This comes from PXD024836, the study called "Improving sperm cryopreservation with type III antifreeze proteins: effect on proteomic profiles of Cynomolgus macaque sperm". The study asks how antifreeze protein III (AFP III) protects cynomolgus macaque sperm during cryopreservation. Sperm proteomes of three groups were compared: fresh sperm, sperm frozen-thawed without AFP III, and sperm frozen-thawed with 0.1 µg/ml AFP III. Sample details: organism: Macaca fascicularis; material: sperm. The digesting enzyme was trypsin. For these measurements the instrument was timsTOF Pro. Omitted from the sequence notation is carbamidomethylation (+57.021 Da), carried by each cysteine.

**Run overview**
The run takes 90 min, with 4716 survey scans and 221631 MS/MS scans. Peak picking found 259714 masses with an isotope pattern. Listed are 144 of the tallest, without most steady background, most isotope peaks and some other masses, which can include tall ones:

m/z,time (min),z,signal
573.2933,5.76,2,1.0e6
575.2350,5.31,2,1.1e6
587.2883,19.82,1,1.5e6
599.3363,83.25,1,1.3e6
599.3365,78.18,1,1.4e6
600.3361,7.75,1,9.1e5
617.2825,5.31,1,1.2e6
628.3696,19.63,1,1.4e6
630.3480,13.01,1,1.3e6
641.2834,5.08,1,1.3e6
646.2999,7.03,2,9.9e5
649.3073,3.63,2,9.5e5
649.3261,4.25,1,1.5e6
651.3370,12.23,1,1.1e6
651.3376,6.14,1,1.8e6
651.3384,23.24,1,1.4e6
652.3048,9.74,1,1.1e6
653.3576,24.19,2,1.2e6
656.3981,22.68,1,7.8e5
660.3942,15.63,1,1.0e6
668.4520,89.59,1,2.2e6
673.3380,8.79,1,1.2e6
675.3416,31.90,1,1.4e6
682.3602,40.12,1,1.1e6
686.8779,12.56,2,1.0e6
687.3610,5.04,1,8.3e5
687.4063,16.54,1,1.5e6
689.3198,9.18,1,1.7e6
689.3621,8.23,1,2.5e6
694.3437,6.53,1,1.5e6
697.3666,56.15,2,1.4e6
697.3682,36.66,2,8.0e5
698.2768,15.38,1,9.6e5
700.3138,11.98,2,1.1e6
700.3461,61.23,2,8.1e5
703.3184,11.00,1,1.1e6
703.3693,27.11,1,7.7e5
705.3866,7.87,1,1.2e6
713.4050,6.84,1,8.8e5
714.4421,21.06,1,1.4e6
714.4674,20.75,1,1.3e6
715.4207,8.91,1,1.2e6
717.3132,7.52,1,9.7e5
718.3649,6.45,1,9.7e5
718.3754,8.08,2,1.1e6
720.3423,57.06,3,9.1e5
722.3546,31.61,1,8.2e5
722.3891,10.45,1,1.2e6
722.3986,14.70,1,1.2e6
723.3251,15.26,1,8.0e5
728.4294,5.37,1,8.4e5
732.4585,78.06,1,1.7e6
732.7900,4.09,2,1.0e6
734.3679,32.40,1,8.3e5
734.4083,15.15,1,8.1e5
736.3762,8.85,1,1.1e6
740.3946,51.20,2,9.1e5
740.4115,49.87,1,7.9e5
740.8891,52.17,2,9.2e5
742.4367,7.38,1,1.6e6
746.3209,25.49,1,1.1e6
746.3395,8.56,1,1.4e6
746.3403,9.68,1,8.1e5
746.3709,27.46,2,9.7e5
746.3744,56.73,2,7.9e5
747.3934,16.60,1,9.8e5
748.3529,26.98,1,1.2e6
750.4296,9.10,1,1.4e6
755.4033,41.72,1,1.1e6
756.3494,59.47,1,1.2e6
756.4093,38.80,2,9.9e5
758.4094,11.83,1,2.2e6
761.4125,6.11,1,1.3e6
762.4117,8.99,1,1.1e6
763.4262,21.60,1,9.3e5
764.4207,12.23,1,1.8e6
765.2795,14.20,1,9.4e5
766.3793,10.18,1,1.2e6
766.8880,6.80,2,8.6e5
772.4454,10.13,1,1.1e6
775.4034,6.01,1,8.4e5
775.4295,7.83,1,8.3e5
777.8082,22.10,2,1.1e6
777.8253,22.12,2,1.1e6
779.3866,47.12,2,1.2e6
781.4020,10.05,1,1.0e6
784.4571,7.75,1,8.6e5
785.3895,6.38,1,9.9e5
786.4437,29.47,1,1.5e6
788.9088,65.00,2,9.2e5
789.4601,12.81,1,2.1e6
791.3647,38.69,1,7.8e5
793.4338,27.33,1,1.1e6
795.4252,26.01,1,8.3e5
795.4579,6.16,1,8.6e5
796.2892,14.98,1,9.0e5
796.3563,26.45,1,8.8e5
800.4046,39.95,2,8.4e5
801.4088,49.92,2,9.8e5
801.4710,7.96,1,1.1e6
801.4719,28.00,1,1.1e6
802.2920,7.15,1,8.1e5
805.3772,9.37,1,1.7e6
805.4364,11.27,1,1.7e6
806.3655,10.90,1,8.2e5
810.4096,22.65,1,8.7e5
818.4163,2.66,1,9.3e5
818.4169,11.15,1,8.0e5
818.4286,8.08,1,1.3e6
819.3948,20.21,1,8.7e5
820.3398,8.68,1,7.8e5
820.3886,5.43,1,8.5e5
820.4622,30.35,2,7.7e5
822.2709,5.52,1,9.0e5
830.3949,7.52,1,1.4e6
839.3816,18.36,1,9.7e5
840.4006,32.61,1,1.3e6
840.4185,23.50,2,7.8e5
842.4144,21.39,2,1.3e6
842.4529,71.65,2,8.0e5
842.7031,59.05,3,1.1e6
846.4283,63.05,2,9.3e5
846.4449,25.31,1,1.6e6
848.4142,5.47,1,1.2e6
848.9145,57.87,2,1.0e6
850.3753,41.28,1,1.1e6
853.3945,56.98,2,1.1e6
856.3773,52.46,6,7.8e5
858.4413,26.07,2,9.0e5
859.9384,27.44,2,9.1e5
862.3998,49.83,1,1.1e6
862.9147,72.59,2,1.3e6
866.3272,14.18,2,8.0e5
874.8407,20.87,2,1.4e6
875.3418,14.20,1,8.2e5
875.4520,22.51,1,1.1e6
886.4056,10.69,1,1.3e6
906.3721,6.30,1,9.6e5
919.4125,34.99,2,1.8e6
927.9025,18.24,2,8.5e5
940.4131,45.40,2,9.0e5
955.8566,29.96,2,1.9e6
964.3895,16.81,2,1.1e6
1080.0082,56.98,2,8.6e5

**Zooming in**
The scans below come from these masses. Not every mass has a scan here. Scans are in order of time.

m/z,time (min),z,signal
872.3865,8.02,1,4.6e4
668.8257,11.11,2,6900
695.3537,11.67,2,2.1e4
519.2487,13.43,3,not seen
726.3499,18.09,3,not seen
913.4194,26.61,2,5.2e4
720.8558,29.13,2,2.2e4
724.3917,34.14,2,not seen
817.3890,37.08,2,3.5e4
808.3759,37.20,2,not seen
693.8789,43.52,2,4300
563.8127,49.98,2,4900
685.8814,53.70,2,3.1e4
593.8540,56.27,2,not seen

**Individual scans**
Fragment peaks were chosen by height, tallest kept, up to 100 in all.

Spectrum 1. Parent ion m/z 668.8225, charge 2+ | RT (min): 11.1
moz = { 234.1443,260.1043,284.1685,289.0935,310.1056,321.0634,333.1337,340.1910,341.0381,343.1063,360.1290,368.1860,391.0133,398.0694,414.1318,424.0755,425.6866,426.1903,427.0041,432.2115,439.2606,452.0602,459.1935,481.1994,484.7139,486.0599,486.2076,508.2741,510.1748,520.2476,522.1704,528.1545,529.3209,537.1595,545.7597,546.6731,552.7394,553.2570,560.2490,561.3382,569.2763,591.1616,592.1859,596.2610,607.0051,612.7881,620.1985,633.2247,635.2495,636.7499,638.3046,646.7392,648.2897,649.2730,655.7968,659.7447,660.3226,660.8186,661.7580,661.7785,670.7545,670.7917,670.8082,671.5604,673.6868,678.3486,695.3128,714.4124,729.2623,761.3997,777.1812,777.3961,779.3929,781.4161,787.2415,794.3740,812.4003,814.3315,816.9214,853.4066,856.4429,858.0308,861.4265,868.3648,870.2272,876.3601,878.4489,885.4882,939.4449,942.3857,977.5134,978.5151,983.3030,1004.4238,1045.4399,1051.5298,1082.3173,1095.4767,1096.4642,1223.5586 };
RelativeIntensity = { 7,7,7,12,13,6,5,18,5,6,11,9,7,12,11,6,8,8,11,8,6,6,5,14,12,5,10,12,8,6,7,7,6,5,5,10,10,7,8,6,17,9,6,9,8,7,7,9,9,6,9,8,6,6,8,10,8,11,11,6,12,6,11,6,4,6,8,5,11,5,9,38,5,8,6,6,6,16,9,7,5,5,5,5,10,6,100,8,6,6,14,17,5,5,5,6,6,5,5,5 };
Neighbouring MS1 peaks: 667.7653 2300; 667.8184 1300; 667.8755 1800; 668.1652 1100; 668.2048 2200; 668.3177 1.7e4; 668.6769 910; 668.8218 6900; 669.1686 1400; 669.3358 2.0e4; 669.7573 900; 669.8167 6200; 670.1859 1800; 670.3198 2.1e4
Best hit: AGACVTSESTVVR [fairly high]
Annotation: GAC internal (289.0935) | b4 (360.1290) | b5 (459.1935) | b6 (560.2490) | y5 (561.3382) | y10^2 (569.2763) | p-NH3^2 (660.3226) | p-NH3^2 13C (660.8186) | y7 (777.3961) | y8-NH3 (861.4265) | y8 (878.4489) | y9 (977.5134) | y9 13C (978.5151) | b11-H2O (1045.4399)

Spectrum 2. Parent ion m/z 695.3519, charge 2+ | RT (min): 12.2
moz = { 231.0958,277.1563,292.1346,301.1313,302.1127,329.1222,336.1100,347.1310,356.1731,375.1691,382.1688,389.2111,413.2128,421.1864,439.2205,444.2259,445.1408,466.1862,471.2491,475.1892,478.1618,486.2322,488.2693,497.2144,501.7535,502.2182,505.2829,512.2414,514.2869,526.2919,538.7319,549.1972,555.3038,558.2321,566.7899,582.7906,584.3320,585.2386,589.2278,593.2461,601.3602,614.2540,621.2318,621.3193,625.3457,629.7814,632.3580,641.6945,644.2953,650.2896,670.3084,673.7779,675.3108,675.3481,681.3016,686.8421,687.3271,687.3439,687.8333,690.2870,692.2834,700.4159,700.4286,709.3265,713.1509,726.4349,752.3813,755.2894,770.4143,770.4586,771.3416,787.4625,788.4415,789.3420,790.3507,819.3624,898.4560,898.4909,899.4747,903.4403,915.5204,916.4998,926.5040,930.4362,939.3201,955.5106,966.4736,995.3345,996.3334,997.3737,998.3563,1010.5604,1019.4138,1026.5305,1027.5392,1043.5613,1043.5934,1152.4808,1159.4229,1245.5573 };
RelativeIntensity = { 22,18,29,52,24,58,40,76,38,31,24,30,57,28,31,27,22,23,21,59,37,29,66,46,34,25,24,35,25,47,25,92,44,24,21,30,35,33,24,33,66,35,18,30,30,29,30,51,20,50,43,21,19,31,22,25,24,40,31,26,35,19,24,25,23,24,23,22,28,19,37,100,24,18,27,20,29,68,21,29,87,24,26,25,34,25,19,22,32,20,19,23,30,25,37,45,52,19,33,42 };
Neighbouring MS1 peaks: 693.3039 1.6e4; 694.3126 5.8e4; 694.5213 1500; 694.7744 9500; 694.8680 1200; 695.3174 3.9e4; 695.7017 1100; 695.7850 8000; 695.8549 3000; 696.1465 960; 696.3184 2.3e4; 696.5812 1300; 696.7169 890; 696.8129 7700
Best hit: CSVQQSVIVNQK [high]
Annotation: b3-H2O (329.1222) | b3 (347.1310) | y3 (389.2111) | y4-NH3 (471.2491) | b4 (475.1892) | y4 (488.2693) | y5-NH3 (584.3320) | b5-H2O (585.2386) | y5 (601.3602) | p-NH3^2 (686.8421) | p-NH3^2 13C (687.3439) | b6 (690.2870) | y6 (700.4286) | b7-H2O (771.3416) | y7 (787.4625) | b7 (789.3420) | y8-NH3 (898.4909) | y8 (915.5204) | y9 (1043.5934)

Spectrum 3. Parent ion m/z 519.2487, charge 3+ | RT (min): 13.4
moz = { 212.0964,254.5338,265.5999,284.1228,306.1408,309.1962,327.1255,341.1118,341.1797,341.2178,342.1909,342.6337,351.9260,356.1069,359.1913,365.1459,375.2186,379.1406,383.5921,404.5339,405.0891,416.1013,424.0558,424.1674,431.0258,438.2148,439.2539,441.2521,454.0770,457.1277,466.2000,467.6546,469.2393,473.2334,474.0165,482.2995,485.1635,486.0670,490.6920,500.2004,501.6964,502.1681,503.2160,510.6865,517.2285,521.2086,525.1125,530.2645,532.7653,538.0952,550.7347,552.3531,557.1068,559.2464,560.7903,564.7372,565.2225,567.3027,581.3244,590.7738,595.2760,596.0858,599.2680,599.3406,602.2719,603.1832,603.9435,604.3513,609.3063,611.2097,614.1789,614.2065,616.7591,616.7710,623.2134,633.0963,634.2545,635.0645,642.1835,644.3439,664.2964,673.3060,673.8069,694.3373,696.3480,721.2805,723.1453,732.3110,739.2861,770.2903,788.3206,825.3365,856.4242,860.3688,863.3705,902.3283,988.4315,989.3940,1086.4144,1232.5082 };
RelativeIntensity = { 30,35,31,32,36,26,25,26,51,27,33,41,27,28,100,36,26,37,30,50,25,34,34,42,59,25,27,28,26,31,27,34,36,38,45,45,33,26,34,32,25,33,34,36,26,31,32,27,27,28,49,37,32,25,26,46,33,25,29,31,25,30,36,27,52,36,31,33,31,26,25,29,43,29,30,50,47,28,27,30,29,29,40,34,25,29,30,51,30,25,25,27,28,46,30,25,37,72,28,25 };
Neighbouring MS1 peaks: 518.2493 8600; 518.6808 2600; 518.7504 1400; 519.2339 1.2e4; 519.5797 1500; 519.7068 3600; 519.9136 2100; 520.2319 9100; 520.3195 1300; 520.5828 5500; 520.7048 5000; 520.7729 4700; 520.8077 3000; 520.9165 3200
Best hit: PLLDKEEEENPDK [high]
Annotation: y3-H2O (341.1797) | y3 (359.1913) | b4 (439.2539) | y4 (473.2334) | y9-NH3^2 (550.7347) | y9^2 (559.2464) | b10-NH3^2 (590.7738) | y5 (602.2719) | y10^2 (616.7710) | y11-H2O^2 (664.2964) | y11^2 (673.3060) | y11^2 13C (673.8069) | y7 (860.3688) | y8 (989.3940) | y10 (1232.5082)

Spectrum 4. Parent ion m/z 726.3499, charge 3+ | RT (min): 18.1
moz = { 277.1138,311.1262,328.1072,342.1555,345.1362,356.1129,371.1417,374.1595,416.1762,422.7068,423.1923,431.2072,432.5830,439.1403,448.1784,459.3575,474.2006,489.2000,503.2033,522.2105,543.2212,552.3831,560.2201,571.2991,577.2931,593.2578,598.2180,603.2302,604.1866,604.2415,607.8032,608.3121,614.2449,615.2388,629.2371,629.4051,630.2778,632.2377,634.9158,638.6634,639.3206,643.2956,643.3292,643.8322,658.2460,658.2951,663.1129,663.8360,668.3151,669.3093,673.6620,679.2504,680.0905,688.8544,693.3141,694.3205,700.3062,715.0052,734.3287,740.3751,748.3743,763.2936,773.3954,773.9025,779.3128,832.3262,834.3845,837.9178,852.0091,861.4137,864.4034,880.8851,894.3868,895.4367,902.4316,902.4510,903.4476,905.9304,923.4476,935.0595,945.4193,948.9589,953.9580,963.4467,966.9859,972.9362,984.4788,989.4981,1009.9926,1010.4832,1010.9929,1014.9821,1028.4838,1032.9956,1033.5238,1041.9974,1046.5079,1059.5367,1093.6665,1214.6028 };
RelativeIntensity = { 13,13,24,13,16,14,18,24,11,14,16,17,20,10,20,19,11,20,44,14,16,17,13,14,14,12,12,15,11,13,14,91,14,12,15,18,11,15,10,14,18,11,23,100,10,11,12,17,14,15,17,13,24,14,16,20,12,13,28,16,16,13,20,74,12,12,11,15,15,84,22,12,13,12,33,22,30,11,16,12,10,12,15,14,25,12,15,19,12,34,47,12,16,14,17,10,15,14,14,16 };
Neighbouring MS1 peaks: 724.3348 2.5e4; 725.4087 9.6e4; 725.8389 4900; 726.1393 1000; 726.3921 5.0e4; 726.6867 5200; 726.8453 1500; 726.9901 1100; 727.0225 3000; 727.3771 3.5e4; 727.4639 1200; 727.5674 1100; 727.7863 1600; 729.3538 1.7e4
Best hit: SASQEEFLAPQKPAPQQSPH [fairly high]
Annotation: b4 (374.1595) | y8-NH3^2 (422.7068) | y8^2 (431.2072) | b5 (503.2033) | y11^2 (607.8032) | b6-H2O (614.2449) | b6 (632.2377) | y12^2 (643.3292) | y18^3 (673.6620) | y6 (693.3141) | y14^2 (773.3954) | b7 (779.3128) | y15^2 (837.9178) | y8 (861.4137) | y16^2 (902.4510) | b9-H2O (945.4193) | b18-H2O^2 (953.9580) | b9 (963.4467) | y9 (989.4981) | y18^2 (1009.9926) | y11 (1214.6028)

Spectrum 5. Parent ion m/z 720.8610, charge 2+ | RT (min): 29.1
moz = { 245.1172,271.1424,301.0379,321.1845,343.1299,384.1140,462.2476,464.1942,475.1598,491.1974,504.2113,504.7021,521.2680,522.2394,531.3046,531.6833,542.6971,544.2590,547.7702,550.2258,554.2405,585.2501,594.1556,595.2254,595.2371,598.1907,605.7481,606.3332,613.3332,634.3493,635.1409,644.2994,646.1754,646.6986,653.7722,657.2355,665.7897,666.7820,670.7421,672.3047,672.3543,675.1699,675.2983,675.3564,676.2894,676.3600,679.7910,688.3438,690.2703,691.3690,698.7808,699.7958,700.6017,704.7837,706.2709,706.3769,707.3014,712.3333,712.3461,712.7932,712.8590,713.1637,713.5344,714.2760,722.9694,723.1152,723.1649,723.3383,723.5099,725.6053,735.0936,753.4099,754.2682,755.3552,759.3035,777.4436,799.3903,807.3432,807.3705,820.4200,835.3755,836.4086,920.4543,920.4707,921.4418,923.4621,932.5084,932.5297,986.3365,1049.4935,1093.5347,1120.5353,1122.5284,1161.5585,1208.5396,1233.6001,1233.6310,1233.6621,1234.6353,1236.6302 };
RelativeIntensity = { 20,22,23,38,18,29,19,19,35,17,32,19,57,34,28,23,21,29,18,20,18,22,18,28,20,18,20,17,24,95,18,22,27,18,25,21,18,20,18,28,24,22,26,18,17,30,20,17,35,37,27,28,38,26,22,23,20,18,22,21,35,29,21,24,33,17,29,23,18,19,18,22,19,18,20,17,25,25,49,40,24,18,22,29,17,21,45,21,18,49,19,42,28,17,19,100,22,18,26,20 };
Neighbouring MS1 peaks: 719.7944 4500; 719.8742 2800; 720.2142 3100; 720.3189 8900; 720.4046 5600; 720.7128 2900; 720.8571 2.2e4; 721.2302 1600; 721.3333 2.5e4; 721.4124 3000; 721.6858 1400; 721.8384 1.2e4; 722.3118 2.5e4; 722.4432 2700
Best hit: unassigned

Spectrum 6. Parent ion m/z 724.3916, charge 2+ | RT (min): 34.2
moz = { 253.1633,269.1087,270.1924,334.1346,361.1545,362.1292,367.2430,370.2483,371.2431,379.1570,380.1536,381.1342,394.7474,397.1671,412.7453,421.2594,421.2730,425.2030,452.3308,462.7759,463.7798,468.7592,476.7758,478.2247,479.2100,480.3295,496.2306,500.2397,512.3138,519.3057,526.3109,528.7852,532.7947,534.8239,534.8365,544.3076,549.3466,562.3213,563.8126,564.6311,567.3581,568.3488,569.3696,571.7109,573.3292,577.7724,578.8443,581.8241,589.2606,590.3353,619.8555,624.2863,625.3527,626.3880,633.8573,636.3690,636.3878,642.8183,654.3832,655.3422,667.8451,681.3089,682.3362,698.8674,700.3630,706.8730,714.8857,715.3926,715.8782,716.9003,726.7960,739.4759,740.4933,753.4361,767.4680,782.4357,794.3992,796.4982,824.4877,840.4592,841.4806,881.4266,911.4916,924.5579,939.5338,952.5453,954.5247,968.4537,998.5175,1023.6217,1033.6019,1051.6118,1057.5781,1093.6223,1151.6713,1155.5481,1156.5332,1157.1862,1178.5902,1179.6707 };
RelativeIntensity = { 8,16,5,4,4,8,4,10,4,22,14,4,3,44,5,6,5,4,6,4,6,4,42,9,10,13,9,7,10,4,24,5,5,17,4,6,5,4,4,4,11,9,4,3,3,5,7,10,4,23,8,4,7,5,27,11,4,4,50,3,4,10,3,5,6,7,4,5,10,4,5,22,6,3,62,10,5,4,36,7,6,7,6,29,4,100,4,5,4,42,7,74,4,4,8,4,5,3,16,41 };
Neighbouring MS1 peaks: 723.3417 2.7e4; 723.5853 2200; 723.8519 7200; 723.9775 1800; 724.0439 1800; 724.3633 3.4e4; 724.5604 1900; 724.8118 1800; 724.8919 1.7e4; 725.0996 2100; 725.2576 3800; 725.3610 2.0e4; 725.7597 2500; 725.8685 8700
Best hit: IRPISSIGQVQSY [high]
Annotation: b2-NH3 (253.1633) | y2 (269.1087) | b2 (270.1924) | b3 (367.2430) | y3-H2O (379.1570) | y3 (397.1671) | b8^2 (412.7453) | a4 (452.3308) | b9^2 (476.7758) | y4-H2O (478.2247) | y4-NH3 (479.2100) | b4 (480.3295) | y4 (496.2306) | b10^2 (526.3109) | b5-H2O (549.3466) | b5 (567.3581) | b11-NH3^2 (581.8241) | b11^2 (590.3353) | y5 (624.2863) | b12-NH3^2 (625.3527) | a6 (626.3880) | b12^2 (633.8573) | b6-H2O (636.3878) | b6 (654.3832) | y12^2 (667.8451) | y6 (681.3089) | p-H2O^2 (715.3926) | p-NH3^2 (715.8782) | a7 (739.4759) | b7 (767.4680) | y7 (794.3992) | a8 (796.4982) | b8 (824.4877) | y8 (881.4266) | b9 (952.5453) | y9 (968.4537) | a10 (1023.6217) | b10-H2O (1033.6019) | b10 (1051.6118) | a11 (1151.6713) | y11 (1178.5902) | b11 (1179.6707)

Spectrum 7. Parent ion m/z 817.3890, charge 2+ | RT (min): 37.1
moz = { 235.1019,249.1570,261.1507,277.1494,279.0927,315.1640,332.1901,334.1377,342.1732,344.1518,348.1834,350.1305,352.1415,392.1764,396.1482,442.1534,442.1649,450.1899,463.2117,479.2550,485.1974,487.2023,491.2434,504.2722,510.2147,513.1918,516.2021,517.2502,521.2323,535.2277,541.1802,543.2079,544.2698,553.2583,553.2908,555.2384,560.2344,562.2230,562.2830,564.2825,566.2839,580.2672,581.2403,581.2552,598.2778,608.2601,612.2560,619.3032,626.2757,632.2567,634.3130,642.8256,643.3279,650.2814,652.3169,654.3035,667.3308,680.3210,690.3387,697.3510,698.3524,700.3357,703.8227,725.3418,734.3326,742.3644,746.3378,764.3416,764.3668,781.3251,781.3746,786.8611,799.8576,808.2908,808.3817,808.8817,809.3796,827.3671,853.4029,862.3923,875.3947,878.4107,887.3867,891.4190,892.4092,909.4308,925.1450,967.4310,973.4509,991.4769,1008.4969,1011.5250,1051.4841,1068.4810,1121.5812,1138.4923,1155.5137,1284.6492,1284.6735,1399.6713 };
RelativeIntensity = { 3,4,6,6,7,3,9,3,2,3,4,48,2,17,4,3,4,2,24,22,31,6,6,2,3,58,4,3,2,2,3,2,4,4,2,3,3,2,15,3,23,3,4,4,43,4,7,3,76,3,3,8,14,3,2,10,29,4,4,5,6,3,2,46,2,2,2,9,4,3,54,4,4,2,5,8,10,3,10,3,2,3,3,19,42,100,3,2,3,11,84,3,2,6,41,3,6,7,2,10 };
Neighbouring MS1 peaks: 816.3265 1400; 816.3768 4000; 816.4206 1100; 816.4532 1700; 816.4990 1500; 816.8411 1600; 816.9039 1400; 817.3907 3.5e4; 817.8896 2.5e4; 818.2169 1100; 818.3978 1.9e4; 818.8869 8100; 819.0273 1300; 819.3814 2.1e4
Best hit: AYDYLVQNTSFANK [high]
Annotation: b2 (235.1019) | YL-CO internal (249.1570) | y2 (261.1507) | YL internal (277.1494) | YD internal (279.0927) | y3-NH3 (315.1640) | y3 (332.1901) | VQN internal (342.1732) | QNT internal (344.1518) | b3 (350.1305) | DYL internal (392.1764) | YDY internal (442.1534) | NTSF internal (450.1899) | y4 (479.2550) | a4 (485.1974) | DYLV internal (491.2434) | YLVQ internal (504.2722) | b4 (513.1918) | YDYL internal (555.2384) | y5 (566.2839) | a5 (598.2778) | b5-H2O (608.2601) | b5 (626.2757) | y11-NH3^2 (634.3130) | y11^2 (642.8256) | y6 (667.3308) | a6 (697.3510) | y12^2 (700.3357) | b6 (725.3418) | y7-NH3 (764.3416) | y7 (781.3746) | p-H2O^2 (808.3817) | p-NH3^2 (808.8817) | p-NH3^2 13C (809.3796) | b7 (853.4029) | y8-H2O (891.4190) | y8-NH3 (892.4092) | y8 (909.4308) | b8 (967.4310) | y9-NH3 (991.4769) | y9 (1008.4969) | b9 (1068.4810) | y10 (1121.5812) | b10-NH3 (1138.4923) | b10 (1155.5137) | y11 (1284.6492) | y12 (1399.6713)

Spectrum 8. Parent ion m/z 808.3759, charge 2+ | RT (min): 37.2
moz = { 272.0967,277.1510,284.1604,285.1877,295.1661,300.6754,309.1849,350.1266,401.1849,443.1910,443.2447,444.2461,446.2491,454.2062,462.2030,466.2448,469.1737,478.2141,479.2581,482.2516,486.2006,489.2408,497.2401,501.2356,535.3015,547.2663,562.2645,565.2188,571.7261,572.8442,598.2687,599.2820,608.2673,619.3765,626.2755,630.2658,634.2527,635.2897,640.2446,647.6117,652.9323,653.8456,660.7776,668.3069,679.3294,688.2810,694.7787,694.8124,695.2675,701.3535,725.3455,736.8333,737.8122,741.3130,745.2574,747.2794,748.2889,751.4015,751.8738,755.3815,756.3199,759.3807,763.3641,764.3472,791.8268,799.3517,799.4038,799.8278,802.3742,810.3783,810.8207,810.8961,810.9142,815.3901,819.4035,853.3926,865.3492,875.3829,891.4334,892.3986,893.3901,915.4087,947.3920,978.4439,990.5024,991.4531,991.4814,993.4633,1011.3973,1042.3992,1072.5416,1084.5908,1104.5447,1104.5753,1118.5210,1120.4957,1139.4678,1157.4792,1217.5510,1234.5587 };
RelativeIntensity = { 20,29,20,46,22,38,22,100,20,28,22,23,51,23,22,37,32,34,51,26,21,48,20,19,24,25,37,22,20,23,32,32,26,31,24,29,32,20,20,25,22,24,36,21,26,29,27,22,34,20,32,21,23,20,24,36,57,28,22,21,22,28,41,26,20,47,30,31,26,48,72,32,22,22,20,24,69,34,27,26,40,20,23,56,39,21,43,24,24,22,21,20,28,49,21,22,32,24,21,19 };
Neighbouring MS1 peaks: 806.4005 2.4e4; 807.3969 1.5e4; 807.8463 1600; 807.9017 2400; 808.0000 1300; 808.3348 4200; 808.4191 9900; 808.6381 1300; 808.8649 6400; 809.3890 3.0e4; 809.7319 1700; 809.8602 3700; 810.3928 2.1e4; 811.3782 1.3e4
Best hit: AYDYLVQNT(-h2o)SFANK [very low]; AYDYLVQNTS(-h2o)FANK [very low]
The peaks do not settle the modification site.
Annotation (top candidate): b3 (350.1266) | y4 (479.2581) | b5-H2O (608.2673) | b5 (626.2755) | b6 (725.3455) | y7 (763.3641) | y13-NH3^2 (764.3472) | b7 (853.3926) | y8 (891.4334) | y9 (990.5024) | b10-NH3 (1120.4957)

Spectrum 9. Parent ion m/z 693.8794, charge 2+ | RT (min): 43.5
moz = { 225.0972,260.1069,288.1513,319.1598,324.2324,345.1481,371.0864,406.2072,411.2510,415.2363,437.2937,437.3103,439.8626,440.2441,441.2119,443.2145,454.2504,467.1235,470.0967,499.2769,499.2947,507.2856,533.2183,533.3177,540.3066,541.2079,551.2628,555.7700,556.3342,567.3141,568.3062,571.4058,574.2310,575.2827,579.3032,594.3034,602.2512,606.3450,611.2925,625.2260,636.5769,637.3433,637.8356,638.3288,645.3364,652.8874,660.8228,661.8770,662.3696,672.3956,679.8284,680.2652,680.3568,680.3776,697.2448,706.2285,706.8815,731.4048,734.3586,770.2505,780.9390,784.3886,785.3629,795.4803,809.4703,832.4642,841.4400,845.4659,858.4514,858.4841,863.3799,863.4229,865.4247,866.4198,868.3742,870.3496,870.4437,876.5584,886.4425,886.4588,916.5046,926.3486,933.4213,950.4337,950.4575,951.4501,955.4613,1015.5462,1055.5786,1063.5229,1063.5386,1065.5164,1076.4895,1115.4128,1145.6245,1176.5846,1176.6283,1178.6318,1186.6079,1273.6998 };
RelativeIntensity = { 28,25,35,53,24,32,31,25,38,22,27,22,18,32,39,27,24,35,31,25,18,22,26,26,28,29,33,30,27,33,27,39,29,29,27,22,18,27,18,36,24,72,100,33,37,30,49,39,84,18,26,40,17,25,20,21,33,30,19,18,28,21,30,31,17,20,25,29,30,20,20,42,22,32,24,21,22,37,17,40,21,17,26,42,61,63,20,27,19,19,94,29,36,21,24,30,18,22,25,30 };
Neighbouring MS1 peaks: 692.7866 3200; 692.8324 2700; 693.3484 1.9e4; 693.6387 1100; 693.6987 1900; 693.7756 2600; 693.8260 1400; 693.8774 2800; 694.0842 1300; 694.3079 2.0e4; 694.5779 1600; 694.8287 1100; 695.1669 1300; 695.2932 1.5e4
Best hit: IPIISNAM(ox)LVGDK [fairly high]
Annotation: y3 (319.1598) | b3 (324.2324) | b4 (437.3103) | y12^2 (637.3433) | y8 (863.4229) | y9-CH4SO (886.4588) | y9-NH3 (933.4213) | y9 (950.4575) | y10 (1063.5386) | y11 (1176.6283)

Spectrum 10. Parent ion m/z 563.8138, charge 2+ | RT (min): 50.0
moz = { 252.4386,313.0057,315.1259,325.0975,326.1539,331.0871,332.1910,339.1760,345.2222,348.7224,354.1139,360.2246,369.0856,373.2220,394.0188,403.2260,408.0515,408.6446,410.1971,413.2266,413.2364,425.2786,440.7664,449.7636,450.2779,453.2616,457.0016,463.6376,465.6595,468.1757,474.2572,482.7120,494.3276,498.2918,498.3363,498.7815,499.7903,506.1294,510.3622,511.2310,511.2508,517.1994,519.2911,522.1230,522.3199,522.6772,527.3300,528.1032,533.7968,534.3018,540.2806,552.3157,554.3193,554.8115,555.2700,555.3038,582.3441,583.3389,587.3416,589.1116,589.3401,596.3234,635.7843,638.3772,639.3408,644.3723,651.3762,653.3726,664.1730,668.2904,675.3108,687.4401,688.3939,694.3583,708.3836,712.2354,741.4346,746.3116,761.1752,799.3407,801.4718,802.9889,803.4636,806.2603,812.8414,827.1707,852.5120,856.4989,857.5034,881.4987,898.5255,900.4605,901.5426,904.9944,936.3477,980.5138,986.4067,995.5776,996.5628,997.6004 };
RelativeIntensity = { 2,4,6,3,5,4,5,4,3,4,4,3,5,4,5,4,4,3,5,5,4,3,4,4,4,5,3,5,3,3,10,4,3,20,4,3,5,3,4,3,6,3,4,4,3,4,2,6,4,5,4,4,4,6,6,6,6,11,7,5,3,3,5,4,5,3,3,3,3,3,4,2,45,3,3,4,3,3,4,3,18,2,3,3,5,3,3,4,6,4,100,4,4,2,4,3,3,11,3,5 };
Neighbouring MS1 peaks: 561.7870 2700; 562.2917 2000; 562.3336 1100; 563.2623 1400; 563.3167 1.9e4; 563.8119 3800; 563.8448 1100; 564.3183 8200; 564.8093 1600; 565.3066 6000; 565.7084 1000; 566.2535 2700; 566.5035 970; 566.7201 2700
Best hit: MPPLTLEGIR [high]
Annotation: b3 (326.1539) | y3 (345.2222) | LEGI internal (413.2364) | y8-H2O^2 (440.7664) | y8^2 (449.7636) | y4 (474.2572) | y9^2 (498.2918) | PPLTL internal (522.3199) | b5 (540.2806) | p-H2O^2 (554.8115) | p-NH3^2 (555.3038) | y5 (587.3416) | b6 (653.3726) | y6 (688.3939) | y7 (801.4718) | y8-NH3 (881.4987) | y8 (898.5255) | y9 (995.5776)

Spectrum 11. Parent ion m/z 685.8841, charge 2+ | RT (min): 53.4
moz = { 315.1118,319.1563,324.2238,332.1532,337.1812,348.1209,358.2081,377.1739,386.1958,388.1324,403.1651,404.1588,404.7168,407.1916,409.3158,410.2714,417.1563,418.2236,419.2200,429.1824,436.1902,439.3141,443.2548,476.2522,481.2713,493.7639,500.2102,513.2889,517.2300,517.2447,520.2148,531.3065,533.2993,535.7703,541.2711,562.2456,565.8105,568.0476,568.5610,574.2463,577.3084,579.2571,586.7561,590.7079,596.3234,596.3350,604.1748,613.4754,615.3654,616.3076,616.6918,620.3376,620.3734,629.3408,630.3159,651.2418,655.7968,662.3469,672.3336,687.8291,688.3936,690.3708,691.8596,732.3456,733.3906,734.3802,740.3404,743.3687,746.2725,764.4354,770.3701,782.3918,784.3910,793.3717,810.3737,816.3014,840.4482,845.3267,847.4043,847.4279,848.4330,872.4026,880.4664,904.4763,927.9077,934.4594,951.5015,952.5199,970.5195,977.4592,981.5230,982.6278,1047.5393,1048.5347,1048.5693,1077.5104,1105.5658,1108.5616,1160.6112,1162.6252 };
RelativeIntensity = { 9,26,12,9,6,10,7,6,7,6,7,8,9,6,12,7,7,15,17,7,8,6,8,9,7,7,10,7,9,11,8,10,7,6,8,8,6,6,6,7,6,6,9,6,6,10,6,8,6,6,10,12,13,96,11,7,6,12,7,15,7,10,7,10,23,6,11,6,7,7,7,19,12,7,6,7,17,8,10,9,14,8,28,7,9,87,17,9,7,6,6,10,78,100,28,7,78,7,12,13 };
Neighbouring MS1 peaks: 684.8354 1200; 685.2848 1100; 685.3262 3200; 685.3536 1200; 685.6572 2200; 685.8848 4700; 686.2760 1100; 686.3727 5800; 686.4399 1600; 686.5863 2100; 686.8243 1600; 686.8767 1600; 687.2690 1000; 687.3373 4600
Relative to scan 9, the neutral mass is about 15.99 Da lighter. Shared peaks include scan 9's b3 and y3. Shifted by that mass, divided by the ion's charge: that scan's y8 to 847.4279, y9 to 934.4594, y10 to 1047.5393, y12^2 to 629.3408.
Best hit: IPIISNAMLVGDK [high]
Annotation: y3 (319.1563) | b3 (324.2238) | ISNA internal (386.1958) | y4 (418.2236) | y5-H2O (513.2889) | y5 (531.3065) | PIISNA internal (596.3350) | y12-H2O^2 (620.3376) | b6-H2O (620.3734) | y12^2 (629.3408) | y6 (662.3469) | y7 (733.3906) | b8 (840.4482) | y8 (847.4279) | y9 (934.4594) | y10 (1047.5393) | y10 13C (1048.5347) | y11 (1160.6112)

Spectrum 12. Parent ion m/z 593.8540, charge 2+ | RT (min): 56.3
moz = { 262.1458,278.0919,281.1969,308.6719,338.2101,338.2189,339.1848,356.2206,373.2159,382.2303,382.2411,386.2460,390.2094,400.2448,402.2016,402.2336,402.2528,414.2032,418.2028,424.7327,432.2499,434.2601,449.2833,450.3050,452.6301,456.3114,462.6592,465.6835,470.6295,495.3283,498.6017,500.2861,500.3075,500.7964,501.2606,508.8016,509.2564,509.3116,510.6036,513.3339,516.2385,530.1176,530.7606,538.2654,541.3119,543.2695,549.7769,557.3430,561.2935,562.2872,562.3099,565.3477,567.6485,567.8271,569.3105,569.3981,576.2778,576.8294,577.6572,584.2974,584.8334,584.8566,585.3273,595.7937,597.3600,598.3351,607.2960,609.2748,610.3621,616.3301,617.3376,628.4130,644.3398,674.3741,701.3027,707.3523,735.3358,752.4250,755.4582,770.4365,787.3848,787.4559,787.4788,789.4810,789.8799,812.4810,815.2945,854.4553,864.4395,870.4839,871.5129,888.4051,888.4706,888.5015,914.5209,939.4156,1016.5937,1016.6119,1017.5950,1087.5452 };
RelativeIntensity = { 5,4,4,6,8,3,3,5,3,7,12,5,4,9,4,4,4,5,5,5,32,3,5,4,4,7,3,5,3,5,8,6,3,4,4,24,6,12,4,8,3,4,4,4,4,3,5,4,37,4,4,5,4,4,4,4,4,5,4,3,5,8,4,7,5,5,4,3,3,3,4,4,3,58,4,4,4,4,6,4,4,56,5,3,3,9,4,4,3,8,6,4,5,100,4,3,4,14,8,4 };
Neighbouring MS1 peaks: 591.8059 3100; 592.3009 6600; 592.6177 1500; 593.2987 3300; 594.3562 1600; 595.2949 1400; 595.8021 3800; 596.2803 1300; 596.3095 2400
Best hit: GLKTLLEGISR [high]
Annotation: y2 (262.1458) | b3-H2O (281.1969) | b4-H2O (382.2411) | b4 (400.2448) | y4 (432.2499) | LKTL internal (456.3114) | b5-H2O (495.3283) | y9-NH3^2 (500.2861) | y9^2 (508.8016) | b5 (513.3339) | y5 (561.2935) | y10^2 (565.3477) | p-H2O^2 (584.8566) | y6 (674.3741) | b7 (755.4582) | y7-NH3 (770.4365) | y7 (787.4559) | b8 (812.4810) | y8-H2O (870.4839) | y8 (888.5015) | y9 (1016.6119)

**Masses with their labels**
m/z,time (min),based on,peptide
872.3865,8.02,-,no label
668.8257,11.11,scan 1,AGACVTSESTVVR
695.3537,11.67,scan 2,CSVQQSVIVNQK
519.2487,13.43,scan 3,PLLDKEEEENPDK
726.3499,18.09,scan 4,SASQEEFLAPQKPAPQQSPH
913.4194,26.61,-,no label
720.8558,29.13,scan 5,no label
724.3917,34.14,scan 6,IRPISSIGQVQSY
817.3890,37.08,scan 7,AYDYLVQNTSFANK
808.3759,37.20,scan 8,AYDYLVQNT(-h2o)SFANK (only a guess)
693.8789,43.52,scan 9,IPIISNAM(ox)LVGDK
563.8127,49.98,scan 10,MPPLTLEGIR
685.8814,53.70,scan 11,IPIISNAMLVGDK
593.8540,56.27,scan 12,GLKTLLEGISR